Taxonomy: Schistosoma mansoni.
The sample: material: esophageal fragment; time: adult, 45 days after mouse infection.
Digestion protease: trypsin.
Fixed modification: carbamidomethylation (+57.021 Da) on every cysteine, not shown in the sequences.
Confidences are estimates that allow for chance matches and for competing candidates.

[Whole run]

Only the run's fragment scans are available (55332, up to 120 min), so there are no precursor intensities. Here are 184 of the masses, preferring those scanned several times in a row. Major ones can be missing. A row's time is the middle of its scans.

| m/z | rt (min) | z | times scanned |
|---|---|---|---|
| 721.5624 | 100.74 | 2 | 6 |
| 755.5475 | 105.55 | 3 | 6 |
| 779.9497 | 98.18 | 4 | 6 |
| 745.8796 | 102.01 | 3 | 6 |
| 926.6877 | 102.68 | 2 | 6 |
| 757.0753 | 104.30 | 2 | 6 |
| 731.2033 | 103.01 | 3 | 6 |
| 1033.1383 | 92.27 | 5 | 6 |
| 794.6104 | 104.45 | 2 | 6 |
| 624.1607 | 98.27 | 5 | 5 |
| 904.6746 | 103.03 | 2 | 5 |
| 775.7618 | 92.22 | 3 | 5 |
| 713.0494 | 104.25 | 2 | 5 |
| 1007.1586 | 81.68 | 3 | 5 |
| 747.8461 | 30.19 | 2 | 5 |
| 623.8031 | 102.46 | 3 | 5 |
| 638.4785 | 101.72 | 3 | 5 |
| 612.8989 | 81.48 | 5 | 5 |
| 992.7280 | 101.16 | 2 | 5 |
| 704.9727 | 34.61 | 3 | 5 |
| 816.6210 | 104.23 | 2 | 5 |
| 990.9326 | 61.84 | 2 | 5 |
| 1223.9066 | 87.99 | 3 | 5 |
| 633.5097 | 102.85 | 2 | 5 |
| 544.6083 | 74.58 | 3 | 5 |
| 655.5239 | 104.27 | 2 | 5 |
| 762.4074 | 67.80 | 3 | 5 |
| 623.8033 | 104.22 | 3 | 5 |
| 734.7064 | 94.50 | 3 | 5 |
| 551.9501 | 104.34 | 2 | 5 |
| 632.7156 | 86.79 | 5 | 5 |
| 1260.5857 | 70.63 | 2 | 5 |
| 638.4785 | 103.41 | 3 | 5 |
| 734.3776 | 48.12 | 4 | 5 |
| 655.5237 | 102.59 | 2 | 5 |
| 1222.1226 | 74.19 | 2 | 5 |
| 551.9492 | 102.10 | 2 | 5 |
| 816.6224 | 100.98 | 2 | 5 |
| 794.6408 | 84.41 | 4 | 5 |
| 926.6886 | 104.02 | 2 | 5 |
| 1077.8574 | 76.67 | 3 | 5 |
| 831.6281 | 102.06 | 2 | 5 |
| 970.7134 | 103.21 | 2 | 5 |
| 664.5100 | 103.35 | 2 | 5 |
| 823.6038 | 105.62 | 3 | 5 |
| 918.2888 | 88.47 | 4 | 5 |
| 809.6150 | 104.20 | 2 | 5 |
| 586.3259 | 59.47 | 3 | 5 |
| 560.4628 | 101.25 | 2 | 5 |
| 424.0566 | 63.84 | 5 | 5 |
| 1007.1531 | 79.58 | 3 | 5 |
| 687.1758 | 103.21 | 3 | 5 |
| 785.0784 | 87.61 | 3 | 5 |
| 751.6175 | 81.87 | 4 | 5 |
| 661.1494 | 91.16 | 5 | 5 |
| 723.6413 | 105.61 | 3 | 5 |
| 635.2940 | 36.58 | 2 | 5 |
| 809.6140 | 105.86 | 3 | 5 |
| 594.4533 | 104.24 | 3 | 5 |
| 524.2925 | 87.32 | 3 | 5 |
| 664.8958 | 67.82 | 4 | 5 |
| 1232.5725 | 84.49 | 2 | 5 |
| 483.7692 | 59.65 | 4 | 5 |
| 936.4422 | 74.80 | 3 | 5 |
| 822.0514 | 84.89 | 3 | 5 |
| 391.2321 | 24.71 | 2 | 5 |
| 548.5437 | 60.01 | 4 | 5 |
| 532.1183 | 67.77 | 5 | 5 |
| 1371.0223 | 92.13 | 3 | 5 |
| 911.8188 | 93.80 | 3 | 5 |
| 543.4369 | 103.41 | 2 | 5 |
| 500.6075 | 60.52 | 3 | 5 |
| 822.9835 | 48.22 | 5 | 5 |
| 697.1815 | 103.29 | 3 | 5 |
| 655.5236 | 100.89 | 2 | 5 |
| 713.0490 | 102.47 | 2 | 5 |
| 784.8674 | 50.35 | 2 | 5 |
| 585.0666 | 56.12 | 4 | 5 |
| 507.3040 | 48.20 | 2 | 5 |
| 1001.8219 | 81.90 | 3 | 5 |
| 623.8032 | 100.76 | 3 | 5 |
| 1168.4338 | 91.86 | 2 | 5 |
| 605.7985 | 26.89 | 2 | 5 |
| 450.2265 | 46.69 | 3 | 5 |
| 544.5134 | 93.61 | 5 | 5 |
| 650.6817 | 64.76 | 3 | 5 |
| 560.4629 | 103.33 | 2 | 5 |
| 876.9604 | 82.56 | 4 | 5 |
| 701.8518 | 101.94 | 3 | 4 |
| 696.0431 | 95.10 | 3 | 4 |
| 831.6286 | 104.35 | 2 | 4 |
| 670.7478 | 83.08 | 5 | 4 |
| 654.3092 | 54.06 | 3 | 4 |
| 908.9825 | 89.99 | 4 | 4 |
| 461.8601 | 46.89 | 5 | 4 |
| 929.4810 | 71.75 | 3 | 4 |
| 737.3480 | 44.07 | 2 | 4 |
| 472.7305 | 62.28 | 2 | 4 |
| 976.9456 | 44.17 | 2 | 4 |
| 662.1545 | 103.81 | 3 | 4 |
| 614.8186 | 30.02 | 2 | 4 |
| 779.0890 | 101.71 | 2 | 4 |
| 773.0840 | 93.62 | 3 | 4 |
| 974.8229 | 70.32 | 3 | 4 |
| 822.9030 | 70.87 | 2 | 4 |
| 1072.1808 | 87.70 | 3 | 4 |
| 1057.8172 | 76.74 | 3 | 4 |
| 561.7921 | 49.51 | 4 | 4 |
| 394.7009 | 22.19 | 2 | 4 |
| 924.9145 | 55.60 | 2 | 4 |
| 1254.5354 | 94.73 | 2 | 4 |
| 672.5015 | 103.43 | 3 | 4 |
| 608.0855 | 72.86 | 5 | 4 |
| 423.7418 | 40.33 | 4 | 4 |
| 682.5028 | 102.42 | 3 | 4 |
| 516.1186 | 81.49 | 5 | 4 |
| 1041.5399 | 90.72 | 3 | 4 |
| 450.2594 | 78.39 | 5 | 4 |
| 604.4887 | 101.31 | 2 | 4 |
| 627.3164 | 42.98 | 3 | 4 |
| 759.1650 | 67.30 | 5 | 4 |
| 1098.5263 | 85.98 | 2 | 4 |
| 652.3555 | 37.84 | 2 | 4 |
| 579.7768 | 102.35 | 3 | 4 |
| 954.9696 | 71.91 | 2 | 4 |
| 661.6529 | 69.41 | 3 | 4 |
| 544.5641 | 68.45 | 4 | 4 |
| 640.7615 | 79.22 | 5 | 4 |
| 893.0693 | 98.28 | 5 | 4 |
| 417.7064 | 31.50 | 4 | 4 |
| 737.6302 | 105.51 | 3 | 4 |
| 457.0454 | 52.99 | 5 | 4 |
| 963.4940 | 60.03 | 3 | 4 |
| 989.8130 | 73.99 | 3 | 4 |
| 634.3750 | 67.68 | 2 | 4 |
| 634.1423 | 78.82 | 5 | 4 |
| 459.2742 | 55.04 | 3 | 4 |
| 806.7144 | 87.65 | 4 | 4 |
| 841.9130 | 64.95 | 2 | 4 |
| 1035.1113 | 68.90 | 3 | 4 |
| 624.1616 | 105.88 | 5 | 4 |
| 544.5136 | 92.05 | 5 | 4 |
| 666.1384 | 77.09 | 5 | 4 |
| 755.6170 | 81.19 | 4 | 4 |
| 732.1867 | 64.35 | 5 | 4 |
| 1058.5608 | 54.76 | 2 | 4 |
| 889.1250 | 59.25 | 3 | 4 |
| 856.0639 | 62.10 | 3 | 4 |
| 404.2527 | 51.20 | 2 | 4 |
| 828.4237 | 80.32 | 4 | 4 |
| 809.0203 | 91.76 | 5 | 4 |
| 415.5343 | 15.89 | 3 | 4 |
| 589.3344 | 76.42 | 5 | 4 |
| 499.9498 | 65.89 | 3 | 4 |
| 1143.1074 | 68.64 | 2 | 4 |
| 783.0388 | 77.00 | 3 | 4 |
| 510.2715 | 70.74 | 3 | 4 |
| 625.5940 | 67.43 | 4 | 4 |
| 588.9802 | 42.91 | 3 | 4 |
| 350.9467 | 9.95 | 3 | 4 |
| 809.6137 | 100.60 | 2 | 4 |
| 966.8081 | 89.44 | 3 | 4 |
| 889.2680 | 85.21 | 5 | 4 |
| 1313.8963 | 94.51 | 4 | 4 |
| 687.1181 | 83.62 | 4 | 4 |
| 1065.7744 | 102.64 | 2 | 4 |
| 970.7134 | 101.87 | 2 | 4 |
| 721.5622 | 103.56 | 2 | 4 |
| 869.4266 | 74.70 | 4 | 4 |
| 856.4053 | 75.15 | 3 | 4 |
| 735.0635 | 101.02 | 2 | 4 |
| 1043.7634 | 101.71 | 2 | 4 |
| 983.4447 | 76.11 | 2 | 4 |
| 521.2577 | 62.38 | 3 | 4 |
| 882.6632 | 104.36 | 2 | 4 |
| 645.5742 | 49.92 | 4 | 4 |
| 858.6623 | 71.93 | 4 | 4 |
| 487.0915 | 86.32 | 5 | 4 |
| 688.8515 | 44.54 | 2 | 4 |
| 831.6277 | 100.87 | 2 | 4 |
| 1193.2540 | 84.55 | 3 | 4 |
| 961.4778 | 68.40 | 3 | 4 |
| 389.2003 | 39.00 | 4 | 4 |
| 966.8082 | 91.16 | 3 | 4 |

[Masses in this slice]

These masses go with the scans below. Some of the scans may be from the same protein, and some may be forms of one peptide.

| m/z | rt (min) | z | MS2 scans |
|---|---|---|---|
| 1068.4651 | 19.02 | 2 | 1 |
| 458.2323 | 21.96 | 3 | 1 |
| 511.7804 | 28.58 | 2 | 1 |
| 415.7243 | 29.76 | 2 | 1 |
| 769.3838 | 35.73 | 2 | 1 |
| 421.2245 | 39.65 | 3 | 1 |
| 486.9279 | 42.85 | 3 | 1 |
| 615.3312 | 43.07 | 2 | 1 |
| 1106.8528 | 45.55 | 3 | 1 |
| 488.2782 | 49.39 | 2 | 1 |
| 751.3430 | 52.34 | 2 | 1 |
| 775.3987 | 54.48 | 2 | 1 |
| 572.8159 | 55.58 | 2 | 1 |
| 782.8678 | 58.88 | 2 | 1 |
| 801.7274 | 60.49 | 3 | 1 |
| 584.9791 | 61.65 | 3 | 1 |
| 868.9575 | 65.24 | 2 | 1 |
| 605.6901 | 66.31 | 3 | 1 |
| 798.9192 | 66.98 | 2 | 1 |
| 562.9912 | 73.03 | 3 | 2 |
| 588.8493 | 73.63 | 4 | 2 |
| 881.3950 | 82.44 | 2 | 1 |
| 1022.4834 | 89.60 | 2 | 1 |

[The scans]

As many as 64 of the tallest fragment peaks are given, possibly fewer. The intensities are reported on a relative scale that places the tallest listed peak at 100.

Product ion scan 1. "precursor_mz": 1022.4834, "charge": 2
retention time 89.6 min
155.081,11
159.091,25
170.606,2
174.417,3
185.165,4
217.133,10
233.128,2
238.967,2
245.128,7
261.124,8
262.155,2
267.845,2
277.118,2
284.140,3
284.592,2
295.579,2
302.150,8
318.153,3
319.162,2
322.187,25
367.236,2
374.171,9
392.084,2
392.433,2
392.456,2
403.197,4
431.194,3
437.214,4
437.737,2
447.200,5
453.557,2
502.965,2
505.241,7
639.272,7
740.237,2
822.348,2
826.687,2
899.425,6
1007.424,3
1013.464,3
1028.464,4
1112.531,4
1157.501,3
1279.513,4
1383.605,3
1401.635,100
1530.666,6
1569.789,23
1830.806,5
Hits:
- IVGPFEPFEEFLSDDFR [90%]
From: Putative udp-glucose glycoprotein:glucosyltransferase (A0A3Q0KM82)
Ion assignments:
1401.64,y11+
322.19,y2+
155.08,internal-GP
217.13,internal-PF-CO
374.17,internal-PFE
302.15,internal-GPF
245.13,internal-PF
639.27,y5+
899.43,y7+
1530.67,y12+
185.17,a2+
1028.46,y8+
437.21,y3+
1013.46,precursor-H2O++
1383.61,y11-H2O+
1157.50,y9+
431.19,internal-GPFE
277.12,internal-FE
367.24,b4+

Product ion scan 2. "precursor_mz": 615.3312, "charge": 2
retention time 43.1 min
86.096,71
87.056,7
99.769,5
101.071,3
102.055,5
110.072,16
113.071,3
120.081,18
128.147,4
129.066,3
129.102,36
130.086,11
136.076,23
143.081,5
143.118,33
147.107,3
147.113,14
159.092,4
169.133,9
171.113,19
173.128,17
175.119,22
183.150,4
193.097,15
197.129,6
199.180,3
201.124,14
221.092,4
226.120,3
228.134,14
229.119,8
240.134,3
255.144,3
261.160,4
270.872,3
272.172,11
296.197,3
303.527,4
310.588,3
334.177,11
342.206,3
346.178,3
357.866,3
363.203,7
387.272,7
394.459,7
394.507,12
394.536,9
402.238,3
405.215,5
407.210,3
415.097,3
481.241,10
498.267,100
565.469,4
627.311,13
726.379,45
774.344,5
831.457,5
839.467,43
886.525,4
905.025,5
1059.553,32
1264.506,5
Hits:
- AVGYLVEPPER [98%]
From: RRM domain-containing protein (G4VKF3)
Ion assignments:
498.27,y4+
86.10,immonium L/I
726.38,y6+
839.47,y7+
143.12,a2+
1059.55,y9+
136.08,immonium Y
175.12,y1+
171.11,b2+
193.10,internal-GY-CO
201.12,internal-VE-CO
228.13,b3+
627.31,y5+
334.18,internal-GYL
481.24,y4-NH3+
229.12,internal-VE
102.06,immonium E
221.09,internal-GY
342.21,internal-LVE

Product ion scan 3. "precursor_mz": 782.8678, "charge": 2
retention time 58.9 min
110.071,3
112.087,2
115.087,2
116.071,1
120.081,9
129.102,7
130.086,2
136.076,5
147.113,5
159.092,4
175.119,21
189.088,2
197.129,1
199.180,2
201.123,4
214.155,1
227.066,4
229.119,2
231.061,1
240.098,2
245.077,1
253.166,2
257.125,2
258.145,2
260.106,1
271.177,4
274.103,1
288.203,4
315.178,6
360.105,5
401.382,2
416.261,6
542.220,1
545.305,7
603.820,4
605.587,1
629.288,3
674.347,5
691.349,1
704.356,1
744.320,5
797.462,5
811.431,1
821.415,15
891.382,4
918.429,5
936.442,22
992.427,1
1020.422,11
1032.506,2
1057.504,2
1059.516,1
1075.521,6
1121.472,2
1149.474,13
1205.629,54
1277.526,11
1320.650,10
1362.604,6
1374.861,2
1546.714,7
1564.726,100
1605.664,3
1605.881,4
Hits:
- (+42.01)-SDDLRDFEEQIR [99%]
From: 17S U2 SnRNP complex component HTATSF1 (A0A3Q0KQ31)
Ion assignments:
1564.73,precursor+
1205.63,y9+
936.44,y7+
175.12,y1+
821.42,y6+
1149.47,b9+
1277.53,b10+
1020.42,b8+
1320.65,y10+
120.08,immonium F
545.31,y4+
1075.52,y8-NH3+
416.26,y3+
360.11,b3+
744.32,b6+
674.35,y5+
918.43,y7-H2O+
201.12,internal-DL-CO
288.20,y2+
227.07,b2-H2O+
271.18,y2-NH3+
891.38,b7+
629.29,b5+
1121.47,a9+
112.09,immonium R-NH3
229.12,internal-DL
992.43,a8+
245.08,b2+
231.06,internal-DD

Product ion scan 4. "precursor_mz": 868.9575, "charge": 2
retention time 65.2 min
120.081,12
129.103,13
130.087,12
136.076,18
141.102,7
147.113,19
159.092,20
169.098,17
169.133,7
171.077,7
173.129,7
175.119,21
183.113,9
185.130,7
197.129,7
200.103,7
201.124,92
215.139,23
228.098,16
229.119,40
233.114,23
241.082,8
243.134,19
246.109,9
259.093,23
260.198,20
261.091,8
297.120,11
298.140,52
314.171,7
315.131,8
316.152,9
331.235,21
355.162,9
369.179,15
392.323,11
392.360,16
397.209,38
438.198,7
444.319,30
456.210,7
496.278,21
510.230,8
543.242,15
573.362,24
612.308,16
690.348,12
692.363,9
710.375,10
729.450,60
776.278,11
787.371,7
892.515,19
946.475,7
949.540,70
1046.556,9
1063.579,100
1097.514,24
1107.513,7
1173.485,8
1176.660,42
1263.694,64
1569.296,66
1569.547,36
Hits:
- DLSGTSLNGYGVELALK [99%]
From: Putative udp-glucose glycoprotein:glucosyltransferase (A0A3Q0KM82)
Ion assignments:
1063.58,y10+
201.12,a2+
949.54,y9+
1263.69,y12+
729.45,y7+
298.14,b3-H2O+
1176.66,y11+
229.12,b2+
444.32,y4+
573.36,y5+
215.14,internal-EL-CO
331.24,y3+
260.20,y2+
892.52,y8+
147.11,y1+
243.13,internal-EL
136.08,immonium Y
228.10,internal-SGT-H2O
543.24,b6-H2O+
129.10,y1-H2O+
130.09,y1-NH3+
1046.56,y10-NH3+
355.16,b4-H2O+
246.11,internal-SGT
316.15,b3+
456.21,b5-H2O+
314.17,internal-ELA
185.13,internal-LA

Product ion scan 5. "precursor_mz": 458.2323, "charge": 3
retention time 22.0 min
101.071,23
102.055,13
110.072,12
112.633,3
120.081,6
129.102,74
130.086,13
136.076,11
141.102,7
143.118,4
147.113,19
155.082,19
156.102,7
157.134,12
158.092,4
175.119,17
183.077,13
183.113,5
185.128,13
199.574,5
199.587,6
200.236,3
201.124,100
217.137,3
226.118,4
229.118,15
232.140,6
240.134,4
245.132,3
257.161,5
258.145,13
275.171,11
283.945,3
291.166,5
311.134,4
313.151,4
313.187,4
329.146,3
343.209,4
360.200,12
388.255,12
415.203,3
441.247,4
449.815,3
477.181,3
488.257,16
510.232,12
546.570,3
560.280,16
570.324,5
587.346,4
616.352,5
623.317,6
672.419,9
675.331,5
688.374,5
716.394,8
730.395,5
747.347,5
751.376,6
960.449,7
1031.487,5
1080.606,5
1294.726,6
Hits:
- DIIADDNKQQGR [99%]
From: RRM domain-containing protein (G4VKF3)
Ion assignments:
201.12,a2+
101.07,immonium Q
175.12,y1+
488.26,y4+
229.12,b2+
360.20,y3+
960.45,y8+
232.14,y2+
1031.49,y9+
616.35,y5+
730.40,y6+
158.09,y1-NH3+

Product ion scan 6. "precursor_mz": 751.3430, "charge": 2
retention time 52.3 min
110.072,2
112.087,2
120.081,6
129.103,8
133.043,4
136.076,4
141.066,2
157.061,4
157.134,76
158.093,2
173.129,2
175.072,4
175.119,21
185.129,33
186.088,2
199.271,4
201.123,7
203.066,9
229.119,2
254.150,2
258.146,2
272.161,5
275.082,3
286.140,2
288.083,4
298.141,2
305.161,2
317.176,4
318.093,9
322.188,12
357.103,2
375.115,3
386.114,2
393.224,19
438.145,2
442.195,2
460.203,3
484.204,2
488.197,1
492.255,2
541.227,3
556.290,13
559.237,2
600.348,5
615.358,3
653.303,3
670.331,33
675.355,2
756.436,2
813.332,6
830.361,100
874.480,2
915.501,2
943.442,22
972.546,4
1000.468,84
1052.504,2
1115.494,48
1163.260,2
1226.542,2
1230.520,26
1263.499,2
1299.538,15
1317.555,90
Hits:
- ALSDDGLCNYAFR [99%]
From: Putative udp-glucose glycoprotein:glucosyltransferase (A0A3Q0KM82)
Ion assignments:
830.36,y6+
1317.56,y11+
1000.47,y8+
157.13,a2+
1115.49,y9+
670.33,y5+
185.13,b2+
1230.52,y10+
943.44,y7+
175.12,y1+
393.22,y3+
1299.54,y11-H2O+
556.29,y4+
322.19,y2+
203.07,internal-SD
318.09,internal-SDD
201.12,internal-LS
813.33,y6-NH3+
120.08,immonium F
272.16,b3+
175.07,internal-SD-CO
133.04,immonium C(cam)
136.08,immonium Y
288.08,internal-DDG
653.30,y5-NH3+
541.23,b6-H2O+
275.08,internal-CN
375.12,internal-SDDG
305.16,y2-NH3+
254.15,b3-H2O+
158.09,y1-NH3+
438.15,internal-CNY
484.20,b5-H2O+
559.24,b6+
286.14,internal-DGL
112.09,immonium R-NH3
173.13,internal-LS-CO

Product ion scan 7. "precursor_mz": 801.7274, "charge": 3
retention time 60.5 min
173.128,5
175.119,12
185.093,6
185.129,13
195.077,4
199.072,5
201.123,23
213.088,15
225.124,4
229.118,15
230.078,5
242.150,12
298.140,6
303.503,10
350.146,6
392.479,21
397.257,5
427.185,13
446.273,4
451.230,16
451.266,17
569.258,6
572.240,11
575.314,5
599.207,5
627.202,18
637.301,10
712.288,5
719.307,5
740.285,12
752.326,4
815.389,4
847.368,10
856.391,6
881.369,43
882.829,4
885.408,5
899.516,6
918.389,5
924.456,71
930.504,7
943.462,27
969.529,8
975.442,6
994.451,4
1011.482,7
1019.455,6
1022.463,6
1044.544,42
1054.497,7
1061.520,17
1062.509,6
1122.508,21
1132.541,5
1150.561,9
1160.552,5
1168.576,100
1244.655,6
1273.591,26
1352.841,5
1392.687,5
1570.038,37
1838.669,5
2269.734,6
Hits:
- FPAGTYDELQIPQGSWSELHK [90%]
From: Deltameth_res domain-containing protein (A0A5K4F7I8)
Ion assignments:
1168.58,y10+
881.37,b8+
943.46,y8+
1122.51,b10+
637.30,b6+
1150.56,y10-H2O+
1054.50,y9-NH3+
397.26,y3+
1392.69,y12-NH3+
994.45,b9+
752.33,b7+
Probably co-isolated: DSDGDHIPDHIDTDDDNDGIPDLQDPDHPNFDYLR, charge 5, m/z 801.54; its peaks: y1+ 175.12, y3+ 451.27, b6+ 627.20, b7+ 740.29, y7+ 924.46, y8+ 1061.52, y10+ 1273.59

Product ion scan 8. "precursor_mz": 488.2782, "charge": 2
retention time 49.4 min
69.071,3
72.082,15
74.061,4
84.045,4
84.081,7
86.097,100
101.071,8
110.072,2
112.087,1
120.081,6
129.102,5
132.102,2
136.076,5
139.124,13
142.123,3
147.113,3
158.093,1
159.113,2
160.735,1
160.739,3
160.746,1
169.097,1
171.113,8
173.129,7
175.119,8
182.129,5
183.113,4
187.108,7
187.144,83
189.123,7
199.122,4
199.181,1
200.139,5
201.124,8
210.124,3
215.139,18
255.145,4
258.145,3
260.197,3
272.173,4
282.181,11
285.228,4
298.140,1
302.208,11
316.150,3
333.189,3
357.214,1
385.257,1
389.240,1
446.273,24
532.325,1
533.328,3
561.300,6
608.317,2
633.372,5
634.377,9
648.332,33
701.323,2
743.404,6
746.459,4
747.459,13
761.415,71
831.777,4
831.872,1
Hits:
- TILSDLASR [99%]
From: Septin-7.2 (G4VAK1)
Ion assignments:
86.10,immonium L/I
187.14,a2+
761.42,y7+
648.33,y6+
446.27,y4+
215.14,b2+
175.12,y1+
201.12,internal-LS
173.13,internal-LS-CO
561.30,y5+
743.40,y7-H2O+
74.06,a1+
183.11,internal-LS-H2O
316.15,internal-LSD
333.19,y3+
158.09,y1-NH3+
112.09,immonium R-NH3
298.14,internal-LSD-H2O

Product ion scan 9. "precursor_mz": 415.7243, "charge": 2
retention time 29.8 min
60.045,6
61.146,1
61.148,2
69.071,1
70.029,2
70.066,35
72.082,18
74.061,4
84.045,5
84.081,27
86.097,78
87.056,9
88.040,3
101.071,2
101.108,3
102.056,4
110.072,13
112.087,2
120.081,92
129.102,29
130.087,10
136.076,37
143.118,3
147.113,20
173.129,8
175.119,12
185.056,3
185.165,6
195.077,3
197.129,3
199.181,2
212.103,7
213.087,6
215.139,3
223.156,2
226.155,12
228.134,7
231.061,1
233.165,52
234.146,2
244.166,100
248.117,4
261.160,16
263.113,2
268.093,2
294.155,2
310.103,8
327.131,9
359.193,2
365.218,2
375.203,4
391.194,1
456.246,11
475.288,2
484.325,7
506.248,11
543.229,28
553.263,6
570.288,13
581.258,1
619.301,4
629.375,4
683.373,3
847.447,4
Hits:
- FLNPDPK [99%]
From: Deltameth_res domain-containing protein (A0A5K4F7I8)
Ion assignments:
244.17,y2+
120.08,immonium F
86.10,immonium L/I
233.17,a2+
70.07,immonium P
129.10,y1-H2O+
84.08,immonium K-NH3
147.11,y1+
261.16,b2+
570.29,y5+
226.16,y2-H2O+
456.25,y4+
130.09,y1-NH3+
327.13,internal-NPD
87.06,immonium N
212.10,internal-NP
228.13,internal-LN
213.09,internal-PD
553.26,y5-NH3+
375.20,b3+
88.04,immonium D
683.37,y6+
101.11,immonium K
359.19,y3+

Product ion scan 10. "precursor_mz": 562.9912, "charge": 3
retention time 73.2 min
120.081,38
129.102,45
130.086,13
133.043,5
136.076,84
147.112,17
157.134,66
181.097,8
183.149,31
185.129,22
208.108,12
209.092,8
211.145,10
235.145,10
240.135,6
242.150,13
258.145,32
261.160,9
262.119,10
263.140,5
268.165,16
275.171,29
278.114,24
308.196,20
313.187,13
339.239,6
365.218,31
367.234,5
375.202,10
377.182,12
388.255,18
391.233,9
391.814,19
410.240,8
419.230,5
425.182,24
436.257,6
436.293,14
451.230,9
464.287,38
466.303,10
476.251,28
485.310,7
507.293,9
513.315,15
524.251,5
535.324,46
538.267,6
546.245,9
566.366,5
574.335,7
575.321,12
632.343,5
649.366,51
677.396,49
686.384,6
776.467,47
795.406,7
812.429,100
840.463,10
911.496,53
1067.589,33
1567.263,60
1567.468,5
Hits:
- AIQPPIGVVYNFLQK [99%]
From: Small nuclear ribonucleoprotein E (A0A3Q0KUZ7)
Ion assignments:
812.43,y6+
136.08,immonium Y
157.13,a2+
911.50,y7+
649.37,y5+
677.40,b7+
776.47,b8+
535.32,y4+
129.10,y1-H2O+
464.29,internal-PPIGV
120.08,immonium F
1067.59,y9+
258.15,y2-NH3+
183.15,internal-PI-CO
365.22,internal-PPIG
275.17,y2+
476.25,internal-VVYN
425.18,internal-YNF
278.11,internal-YN
185.13,b2+
308.20,internal-PPI
388.26,y3+
147.11,y1+
268.17,y4++
313.19,b3+
242.15,internal-IQ
130.09,y1-NH3+
377.18,internal-VYN
211.15,internal-PI
235.15,internal-VY-CO
466.30,internal-PIGVV
375.20,internal-NFL
262.12,internal-NF
261.16,internal-FL
507.29,b5+
410.24,b4+
795.41,y6-NH3+
538.27,internal-YNFL
436.26,internal-IQPP
524.25,internal-VYNF
419.23,internal-GVVY
263.14,internal-VY
367.23,internal-PIGV
632.34,y5-NH3+

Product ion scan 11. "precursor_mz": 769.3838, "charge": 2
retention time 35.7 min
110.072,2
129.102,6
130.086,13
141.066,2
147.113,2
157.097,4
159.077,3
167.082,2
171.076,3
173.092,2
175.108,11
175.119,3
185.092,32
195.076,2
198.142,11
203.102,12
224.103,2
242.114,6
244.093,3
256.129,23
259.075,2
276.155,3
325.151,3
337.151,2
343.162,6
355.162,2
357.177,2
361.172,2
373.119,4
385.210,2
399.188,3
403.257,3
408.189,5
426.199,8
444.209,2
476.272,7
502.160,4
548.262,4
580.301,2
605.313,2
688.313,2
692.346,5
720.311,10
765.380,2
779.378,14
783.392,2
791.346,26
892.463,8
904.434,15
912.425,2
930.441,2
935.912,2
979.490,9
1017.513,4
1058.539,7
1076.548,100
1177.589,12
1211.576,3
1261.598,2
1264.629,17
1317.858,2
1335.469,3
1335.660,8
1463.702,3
Hits:
- TTASTPSLSSESLEK [99%]
From: RRM domain-containing protein (G4VKF3)
Ion assignments:
1076.55,y10+
185.09,b2-H2O+
256.13,b3-H2O+
1264.63,y12+
779.38,y7+
130.09,y1-NH3+
203.10,b2+
1177.59,y11+
175.11,a2+
979.49,y9+
892.46,y8+
1335.66,y13+
1058.54,y10-H2O+
476.27,y4+
343.16,b4-H2O+
129.10,y1-H2O+
692.35,y6+
159.08,internal-AS
276.16,y2+
147.11,y1+
361.17,b4+
605.31,y5+
173.09,internal-TA
385.21,internal-PSLS
444.21,b5-H2O+
357.18,internal-ASTP
141.07,internal-AS-H2O
580.30,y11-H2O++

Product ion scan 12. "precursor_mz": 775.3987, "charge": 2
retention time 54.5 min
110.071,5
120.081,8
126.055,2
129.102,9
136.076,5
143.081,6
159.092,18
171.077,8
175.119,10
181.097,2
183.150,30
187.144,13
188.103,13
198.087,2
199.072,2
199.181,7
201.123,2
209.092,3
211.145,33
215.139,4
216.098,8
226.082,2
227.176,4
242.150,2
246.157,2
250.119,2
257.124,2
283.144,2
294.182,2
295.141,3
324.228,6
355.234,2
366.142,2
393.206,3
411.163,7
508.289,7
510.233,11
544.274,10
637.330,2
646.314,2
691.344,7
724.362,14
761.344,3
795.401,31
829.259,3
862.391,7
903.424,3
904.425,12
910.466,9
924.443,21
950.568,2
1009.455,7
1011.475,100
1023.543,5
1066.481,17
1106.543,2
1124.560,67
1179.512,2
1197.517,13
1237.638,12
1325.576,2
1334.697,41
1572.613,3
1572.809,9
Hits:
- NTPLLSEASEYVAR [99%]
From: Putative udp-glucose glycoprotein:glucosyltransferase (A0A3Q0KM82)
Ion assignments:
1011.48,y9+
1124.56,y10+
1334.70,y12+
211.15,internal-PL
795.40,y7+
183.15,internal-PL-CO
924.44,y8+
724.36,y6+
188.10,a2+
1237.64,y11+
175.12,y1+
216.10,b2+
199.18,internal-LL-CO
508.29,y4+
324.23,internal-PLL
136.08,immonium Y
227.18,internal-LL
295.14,b3-H2O+
637.33,y5+
246.16,y2+
199.07,b2-NH3+
1106.54,y10-H2O+
198.09,b2-H2O+
201.12,internal-LS

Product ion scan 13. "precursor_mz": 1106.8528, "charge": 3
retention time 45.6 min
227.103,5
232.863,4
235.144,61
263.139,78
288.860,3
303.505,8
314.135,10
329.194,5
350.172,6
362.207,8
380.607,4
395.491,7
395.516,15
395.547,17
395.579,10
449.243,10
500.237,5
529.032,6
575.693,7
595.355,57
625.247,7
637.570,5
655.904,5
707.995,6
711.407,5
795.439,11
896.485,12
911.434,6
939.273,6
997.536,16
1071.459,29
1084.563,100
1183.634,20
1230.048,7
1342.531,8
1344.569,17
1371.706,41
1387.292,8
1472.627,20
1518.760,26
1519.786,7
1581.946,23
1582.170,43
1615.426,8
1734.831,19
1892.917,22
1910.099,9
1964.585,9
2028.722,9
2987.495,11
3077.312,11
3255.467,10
Hits:
- VYVSPESSSSSSSAASASEFSTVSTTAEPTHLK [90%]
From: Putative udp-glucose glycoprotein:glucosyltransferase (A0A3Q0KM82)
Ion assignments:
1084.56,y10+
263.14,b2+
235.14,a2+
595.36,y5+
1371.71,y13+
1518.76,y14+
1892.92,y18+
1183.63,y11+
1734.83,y16+
997.54,y9+
896.49,y8+
795.44,y7+
314.14,internal-SPE
449.24,b4+
362.21,b3+
350.17,internal-YVS
227.10,internal-PE

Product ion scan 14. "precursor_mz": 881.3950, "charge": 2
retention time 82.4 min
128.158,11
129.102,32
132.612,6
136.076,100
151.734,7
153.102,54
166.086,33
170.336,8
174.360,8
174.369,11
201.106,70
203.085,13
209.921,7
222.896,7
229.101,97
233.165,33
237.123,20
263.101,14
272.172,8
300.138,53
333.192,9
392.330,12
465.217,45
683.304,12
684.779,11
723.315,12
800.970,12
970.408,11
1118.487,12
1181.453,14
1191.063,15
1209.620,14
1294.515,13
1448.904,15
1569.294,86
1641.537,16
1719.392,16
Hits: unidentified

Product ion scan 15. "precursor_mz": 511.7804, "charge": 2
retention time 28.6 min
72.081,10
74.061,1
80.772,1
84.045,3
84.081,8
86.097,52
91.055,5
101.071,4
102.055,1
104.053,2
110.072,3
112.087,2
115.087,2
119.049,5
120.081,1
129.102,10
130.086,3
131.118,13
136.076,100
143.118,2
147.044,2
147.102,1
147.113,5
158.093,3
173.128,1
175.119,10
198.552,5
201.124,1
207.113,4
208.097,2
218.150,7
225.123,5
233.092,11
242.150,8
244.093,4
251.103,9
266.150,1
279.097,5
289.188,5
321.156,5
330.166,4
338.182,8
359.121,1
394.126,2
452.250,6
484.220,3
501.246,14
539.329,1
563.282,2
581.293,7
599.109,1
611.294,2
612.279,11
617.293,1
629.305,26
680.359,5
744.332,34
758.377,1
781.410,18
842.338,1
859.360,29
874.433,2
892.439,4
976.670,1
Hits:
- LQTVEYAAK [99%]
From: RRM domain-containing protein (G4VKF3)
Ion assignments:
136.08,immonium Y
86.10,immonium L/I
781.41,y7+
129.10,y1-H2O+
72.08,immonium V
84.08,immonium K-NH3
242.15,b2+
581.29,y5+
218.15,y2+
452.25,y4+
680.36,y6+
225.12,b2-NH3+
147.11,y1+
289.19,y3+
101.07,immonium Q
892.44,y8-NH3+
330.17,internal-TVE
84.05,immonium E-H2O
130.09,y1-NH3+
563.28,y5-H2O+
201.12,y2-NH3+
74.06,immonium T
102.06,immonium E
Probably co-isolated: YDDQYYR, charge 2, m/z 511.71; its peaks: y1+ 175.12, b2+ 279.10, y2+ 338.18, b3+ 394.13, y3+ 501.25, y4+ 629.31, y5+ 744.33, y6+ 859.36

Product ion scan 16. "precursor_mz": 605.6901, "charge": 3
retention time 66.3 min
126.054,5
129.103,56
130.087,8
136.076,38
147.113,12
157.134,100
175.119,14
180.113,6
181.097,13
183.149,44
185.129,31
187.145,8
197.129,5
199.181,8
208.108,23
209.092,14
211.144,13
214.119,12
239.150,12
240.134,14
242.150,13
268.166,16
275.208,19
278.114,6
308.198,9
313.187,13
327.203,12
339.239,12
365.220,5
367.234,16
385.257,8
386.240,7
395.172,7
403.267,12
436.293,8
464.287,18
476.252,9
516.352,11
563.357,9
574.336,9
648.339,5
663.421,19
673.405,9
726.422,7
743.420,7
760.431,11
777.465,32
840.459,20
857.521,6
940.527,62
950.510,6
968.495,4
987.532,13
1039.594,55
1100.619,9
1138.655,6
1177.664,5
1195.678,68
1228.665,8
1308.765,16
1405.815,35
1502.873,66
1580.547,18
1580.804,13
Against scan 10, this peptide measures about 128.10 Da heavier. Shared peaks include scan 10's b2+, b3+ and y1+. Moved by the same mass: scan 10's y2+ to 403.27 (y3+ here), y3+ to 516.35 (y4+ here), y4+ to 663.42 (y5+ here), y5+ to 777.47 (y6+ here), y6+ to 940.53 (y7+ here).
Hits:
- AIQPPIGVVYNFLQKK [99%]
From: Small nuclear ribonucleoprotein E (A0A3Q0KUZ7)
Ion assignments:
157.13,a2+
1195.68,y10+
1502.87,y13+
940.53,y7+
129.10,y1-H2O+
1039.59,y8+
183.15,internal-PI-CO
136.08,immonium Y
1405.82,y12+
777.47,y6+
185.13,b2+
275.21,y2+
663.42,y5+
464.29,internal-PPIGV
367.23,internal-PIGV
1308.77,y11+
268.17,internal-PIG
313.19,b3+
211.14,internal-PI
242.15,internal-IQ
147.11,y1+
403.27,y3+
760.43,y6-NH3+
516.35,y4+
308.20,internal-PPI
563.36,internal-PPIGVV
476.25,internal-VVYN
130.09,y1-NH3+
385.26,y3-H2O+
386.24,y3-NH3+
743.42,y13-NH3++
857.52,b9-H2O+
1138.66,y9+
278.11,internal-YN
365.22,internal-PPIG

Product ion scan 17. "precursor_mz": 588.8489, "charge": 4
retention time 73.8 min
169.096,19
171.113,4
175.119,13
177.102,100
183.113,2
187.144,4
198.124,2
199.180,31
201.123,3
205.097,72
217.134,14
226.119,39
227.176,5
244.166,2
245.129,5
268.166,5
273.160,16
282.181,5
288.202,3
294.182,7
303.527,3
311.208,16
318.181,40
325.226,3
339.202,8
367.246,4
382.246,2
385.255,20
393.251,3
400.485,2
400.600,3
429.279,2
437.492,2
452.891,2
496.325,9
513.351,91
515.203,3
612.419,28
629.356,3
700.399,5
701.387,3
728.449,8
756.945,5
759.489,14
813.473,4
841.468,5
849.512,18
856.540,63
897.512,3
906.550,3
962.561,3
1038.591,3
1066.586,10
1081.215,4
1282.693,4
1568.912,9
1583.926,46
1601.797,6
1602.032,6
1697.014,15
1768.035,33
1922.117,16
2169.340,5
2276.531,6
Hits:
- GFLLGPALALRLNCPFVPIRK [99%]
From: Adenine phosphoribosyltransferase (G4VQJ3)
Ion assignments:
177.10,a2+
513.35,y4+
205.10,b2+
856.54,y7+
1583.93,y13+
318.18,b3+
226.12,internal-GPA
1768.04,y15+
199.18,internal-LL-CO
612.42,y5+
169.10,internal-PA
1922.12,y17+
1697.01,y14+
217.13,internal-PF-CO
759.49,y6+
496.33,y4-NH3+
339.20,internal-LGPA
227.18,internal-LL
282.18,internal-PAL
700.40,y11++
245.13,internal-PF
756.95,y12++
268.17,internal-LGP
171.11,internal-LG
367.25,internal-PIR

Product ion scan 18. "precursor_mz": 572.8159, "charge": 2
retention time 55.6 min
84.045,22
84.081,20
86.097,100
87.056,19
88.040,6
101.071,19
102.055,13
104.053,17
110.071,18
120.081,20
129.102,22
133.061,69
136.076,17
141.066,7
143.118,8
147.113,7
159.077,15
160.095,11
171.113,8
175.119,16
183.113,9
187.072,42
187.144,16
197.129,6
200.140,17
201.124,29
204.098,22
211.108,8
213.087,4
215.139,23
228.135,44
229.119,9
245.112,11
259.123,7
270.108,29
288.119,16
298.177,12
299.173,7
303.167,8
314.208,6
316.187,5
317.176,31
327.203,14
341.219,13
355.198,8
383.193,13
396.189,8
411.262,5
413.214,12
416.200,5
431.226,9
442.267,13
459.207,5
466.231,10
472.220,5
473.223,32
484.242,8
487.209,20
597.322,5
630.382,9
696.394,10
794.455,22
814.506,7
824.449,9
Hits:
- GETITLVQVAN [99%]
From: Small nuclear ribonucleoprotein E (A0A3Q0KUZ7)
Ion assignments:
86.10,immonium L/I
133.06,y1+
187.07,b2+
270.11,b3-H2O+
84.05,immonium E-H2O
204.10,y2+
101.07,immonium Q
87.06,immonium N
288.12,b3+
159.08,a2+
327.20,internal-VQV
341.22,internal-LVQ
102.06,immonium E
442.27,internal-TLVQ
383.19,b4-H2O+
298.18,internal-TIT-H2O
413.21,y4-H2O+
696.39,b7-H2O+
431.23,y4+
824.45,b8-H2O+
484.24,b5-H2O+
303.17,y3+
299.17,internal-QVA
314.21,internal-TLV
316.19,internal-TIT
597.32,b6-H2O+

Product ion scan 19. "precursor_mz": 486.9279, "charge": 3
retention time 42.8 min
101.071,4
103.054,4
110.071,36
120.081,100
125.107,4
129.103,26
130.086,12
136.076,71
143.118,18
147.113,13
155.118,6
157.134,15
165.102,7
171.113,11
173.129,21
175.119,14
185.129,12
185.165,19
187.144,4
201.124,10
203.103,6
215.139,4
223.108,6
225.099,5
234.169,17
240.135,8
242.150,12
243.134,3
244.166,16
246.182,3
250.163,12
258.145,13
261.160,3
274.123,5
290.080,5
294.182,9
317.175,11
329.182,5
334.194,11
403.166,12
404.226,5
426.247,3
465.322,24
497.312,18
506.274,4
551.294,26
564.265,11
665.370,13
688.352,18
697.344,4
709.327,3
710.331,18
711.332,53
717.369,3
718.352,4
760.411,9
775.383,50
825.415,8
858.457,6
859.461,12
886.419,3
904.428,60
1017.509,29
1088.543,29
Hits:
- LSGIALESHFQTR [99%]
From: Septin-7.2 (G4VAK1)
Ion assignments:
120.08,immonium F
904.43,y7+
775.38,y6+
110.07,immonium H
1088.54,y9+
1017.51,y8+
551.29,y4+
173.13,a2+
143.12,internal-GI-CO
688.35,y5+
157.13,internal-IA-CO
175.12,y1+
258.15,b3+
185.13,internal-IA
242.15,internal-GIA
171.11,internal-GI
201.12,b2+
240.14,b3-H2O+
225.10,internal-SH
329.18,internal-SGIA
404.23,y3+
101.07,immonium Q
215.14,internal-LE-CO
243.13,internal-LE
886.42,y7-H2O+

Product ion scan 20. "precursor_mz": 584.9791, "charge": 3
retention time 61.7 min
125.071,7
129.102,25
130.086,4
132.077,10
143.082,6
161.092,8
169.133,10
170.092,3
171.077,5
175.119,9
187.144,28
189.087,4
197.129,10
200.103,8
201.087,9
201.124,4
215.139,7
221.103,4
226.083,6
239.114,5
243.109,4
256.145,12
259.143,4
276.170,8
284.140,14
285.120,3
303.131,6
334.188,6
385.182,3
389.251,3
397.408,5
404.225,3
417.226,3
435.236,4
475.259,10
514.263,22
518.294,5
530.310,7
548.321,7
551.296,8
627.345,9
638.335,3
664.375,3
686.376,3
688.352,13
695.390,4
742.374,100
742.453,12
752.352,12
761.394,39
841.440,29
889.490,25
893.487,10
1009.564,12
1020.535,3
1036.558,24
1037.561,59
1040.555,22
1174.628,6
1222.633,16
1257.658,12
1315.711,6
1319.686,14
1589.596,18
Hits:
- RIEDLDVPVHTLFQA [99%]
From: Adenine phosphoribosyltransferase (G4VQJ3)
Ion assignments:
742.37,b6+
1037.56,b9+
841.44,b7+
514.26,b4+
1222.63,y11-NH3+
1009.56,a9+
1257.66,b11-H2O+
627.35,b5+
201.09,y2-NH3+
200.10,y2-H2O+
548.32,internal-PVHTL
1174.63,b10+
334.19,internal-PVH
695.39,internal-PVHTLF
435.24,internal-PVHT
1020.54,b9-NH3+
638.34,b11++
686.38,b12-NH3++

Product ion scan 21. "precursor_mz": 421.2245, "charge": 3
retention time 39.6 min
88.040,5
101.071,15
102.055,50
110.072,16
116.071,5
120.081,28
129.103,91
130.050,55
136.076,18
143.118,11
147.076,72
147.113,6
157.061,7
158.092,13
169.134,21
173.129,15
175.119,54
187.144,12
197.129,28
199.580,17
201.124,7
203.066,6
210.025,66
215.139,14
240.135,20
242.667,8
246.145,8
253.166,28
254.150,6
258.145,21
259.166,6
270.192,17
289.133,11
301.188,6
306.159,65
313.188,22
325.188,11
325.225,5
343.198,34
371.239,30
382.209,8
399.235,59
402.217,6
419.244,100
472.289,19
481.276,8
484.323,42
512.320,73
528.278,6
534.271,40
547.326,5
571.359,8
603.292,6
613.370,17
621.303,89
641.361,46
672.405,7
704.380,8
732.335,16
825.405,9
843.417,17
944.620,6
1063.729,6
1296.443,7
Hits:
- LRELESDLMR [99%]
From: Septin-7.2 (G4VAK1)
Ion assignments:
419.24,y3+
621.30,y5+
512.32,b4+
306.16,y2+
399.24,b3+
175.12,y1+
102.06,immonium E
641.36,b5+
484.32,a4+
534.27,y4+
371.24,a3+
253.17,b2-NH3+
843.42,b7+
270.19,b2+
613.37,a5+
732.34,y6-H2O+
158.09,y1-NH3+
289.13,y2-NH3+
825.41,b7-H2O+
382.21,b3-NH3+
603.29,y5-H2O+
528.28,internal-RELE
203.07,internal-SD
402.22,y3-NH3+
88.04,immonium D

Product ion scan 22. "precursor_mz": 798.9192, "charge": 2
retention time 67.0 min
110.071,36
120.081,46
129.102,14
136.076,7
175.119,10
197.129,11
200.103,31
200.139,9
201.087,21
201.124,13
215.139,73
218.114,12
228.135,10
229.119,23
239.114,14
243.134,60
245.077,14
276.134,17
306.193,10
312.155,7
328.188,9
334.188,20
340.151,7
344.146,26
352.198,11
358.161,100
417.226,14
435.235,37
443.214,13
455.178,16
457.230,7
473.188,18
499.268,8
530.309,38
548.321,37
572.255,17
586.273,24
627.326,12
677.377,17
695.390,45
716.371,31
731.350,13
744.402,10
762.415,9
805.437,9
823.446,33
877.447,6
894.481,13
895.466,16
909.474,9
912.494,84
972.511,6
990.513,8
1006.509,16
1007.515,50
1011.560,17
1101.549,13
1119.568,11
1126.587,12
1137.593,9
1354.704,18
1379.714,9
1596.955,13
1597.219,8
Hits:
- IEDLDVPVHTLFQA [99%]
From: Adenine phosphoribosyltransferase (G4VQJ3)
Ion assignments:
358.16,b3+
912.49,y8+
215.14,a2+
243.13,b2+
120.08,immonium F
695.39,internal-PVHTLF
435.24,internal-PVHT
548.32,internal-PVHTL
110.07,immonium H
716.37,y6+
200.10,y2-H2O+
344.15,internal-DLD
586.27,b5+
229.12,internal-DL
201.09,y2-NH3+
334.19,internal-PVH
473.19,internal-EDLD
1354.70,y12+
1011.56,y9+
276.13,internal-FQ
895.47,y8-NH3+
245.08,internal-ED
239.11,internal-HT
443.21,internal-DLDV
894.48,y8-H2O+
201.12,internal-DL-CO
1101.55,b10-H2O+
1126.59,y10+
218.11,y2+
1119.57,b10+
197.13,internal-VP
352.20,internal-HTL
1379.71,b12+
328.19,internal-LDV
499.27,internal-HTLF
312.16,internal-DVP
340.15,b3-H2O+

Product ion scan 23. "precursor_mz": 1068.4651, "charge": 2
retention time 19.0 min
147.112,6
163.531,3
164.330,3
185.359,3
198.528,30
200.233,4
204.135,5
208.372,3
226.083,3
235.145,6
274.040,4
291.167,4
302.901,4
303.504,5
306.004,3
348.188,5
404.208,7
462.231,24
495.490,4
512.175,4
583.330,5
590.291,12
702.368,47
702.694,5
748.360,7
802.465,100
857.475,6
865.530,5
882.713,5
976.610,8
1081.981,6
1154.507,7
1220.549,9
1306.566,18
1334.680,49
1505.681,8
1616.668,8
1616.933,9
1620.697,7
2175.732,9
Hits: no confident match

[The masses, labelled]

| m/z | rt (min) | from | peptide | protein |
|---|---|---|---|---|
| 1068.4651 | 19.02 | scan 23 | no label | - |
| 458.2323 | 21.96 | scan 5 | DIIADDNKQQGR | RRM domain-containing protein (G4VKF3) |
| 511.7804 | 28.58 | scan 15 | LQTVEYAAK | RRM domain-containing protein (G4VKF3) |
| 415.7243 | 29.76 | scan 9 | FLNPDPK | Deltameth_res domain-containing protein (A0A5K4F7I8) |
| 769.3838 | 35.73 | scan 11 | TTASTPSLSSESLEK | RRM domain-containing protein (G4VKF3) |
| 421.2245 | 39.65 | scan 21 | LRELESDLMR | Septin-7.2 (G4VAK1) |
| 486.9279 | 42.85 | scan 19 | LSGIALESHFQTR | Septin-7.2 (G4VAK1) |
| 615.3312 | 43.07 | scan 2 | AVGYLVEPPER | RRM domain-containing protein (G4VKF3) |
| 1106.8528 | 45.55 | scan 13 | VYVSPESSSSSSSAASASEFSTVSTTAEPTHLK | Putative udp-glucose glycoprotein:glucosyltransferase (A0A3Q0KM82) |
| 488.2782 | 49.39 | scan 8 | TILSDLASR | Septin-7.2 (G4VAK1) |
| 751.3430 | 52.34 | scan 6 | ALSDDGLCNYAFR | Putative udp-glucose glycoprotein:glucosyltransferase (A0A3Q0KM82) |
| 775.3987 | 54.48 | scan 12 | NTPLLSEASEYVAR | Putative udp-glucose glycoprotein:glucosyltransferase (A0A3Q0KM82) |
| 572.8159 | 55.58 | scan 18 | GETITLVQVAN | Small nuclear ribonucleoprotein E (A0A3Q0KUZ7) |
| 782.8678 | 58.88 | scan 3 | (+42.01)-SDDLRDFEEQIR | 17S U2 SnRNP complex component HTATSF1 (A0A3Q0KQ31) |
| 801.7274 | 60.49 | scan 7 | FPAGTYDELQIPQGSWSELHK | Deltameth_res domain-containing protein (A0A5K4F7I8) |
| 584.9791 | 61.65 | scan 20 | RIEDLDVPVHTLFQA | Adenine phosphoribosyltransferase (G4VQJ3) |
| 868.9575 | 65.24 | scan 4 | DLSGTSLNGYGVELALK | Putative udp-glucose glycoprotein:glucosyltransferase (A0A3Q0KM82) |
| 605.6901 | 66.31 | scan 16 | AIQPPIGVVYNFLQKK | Small nuclear ribonucleoprotein E (A0A3Q0KUZ7) |
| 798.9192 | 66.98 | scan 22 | IEDLDVPVHTLFQA | Adenine phosphoribosyltransferase (G4VQJ3) |
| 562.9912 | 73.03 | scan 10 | AIQPPIGVVYNFLQK | Small nuclear ribonucleoprotein E (A0A3Q0KUZ7) |
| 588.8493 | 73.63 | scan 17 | GFLLGPALALRLNCPFVPIRK | Adenine phosphoribosyltransferase (G4VQJ3) |
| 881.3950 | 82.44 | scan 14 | no label | - |
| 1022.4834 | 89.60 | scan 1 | IVGPFEPFEEFLSDDFR | Putative udp-glucose glycoprotein:glucosyltransferase (A0A3Q0KM82) |

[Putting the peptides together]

- Scans 1, 4, 6, 12 and 13: 5 peptides of Putative udp-glucose glycoprotein:glucosyltransferase (A0A3Q0KM82). These scans cover residues 34-47, 234-246, 253-269, 1017-1033 and 1696-1728 of its 1746 residues.
- Scans 2, 5, 11 and 15: 4 peptides of RRM domain-containing protein (G4VKF3). These scans cover residues 181-195, 433-443, 499-507 and 785-796 of its 954 residues.
- Scans 7 and 9: 2 peptides of Deltameth_res domain-containing protein (A0A5K4F7I8). These scans cover residues 30-50 and 97-103 of its 111 residues.
- Scans 8, 19 and 21: 3 peptides of Septin-7.2 (G4VAK1). These scans cover residues 249-257, 360-372 and 414-423 of its 498 residues.
- Scans 10, 16 and 18: 3 peptides of Small nuclear ribonucleoprotein E (A0A3Q0KUZ7). These scans cover residues 11-26 and 79-89 of its 89 residues.
- Scans 17, 20 and 22: 3 peptides of Adenine phosphoribosyltransferase (G4VQJ3). These scans cover residues 83-103 and 182-196 of its 196 residues.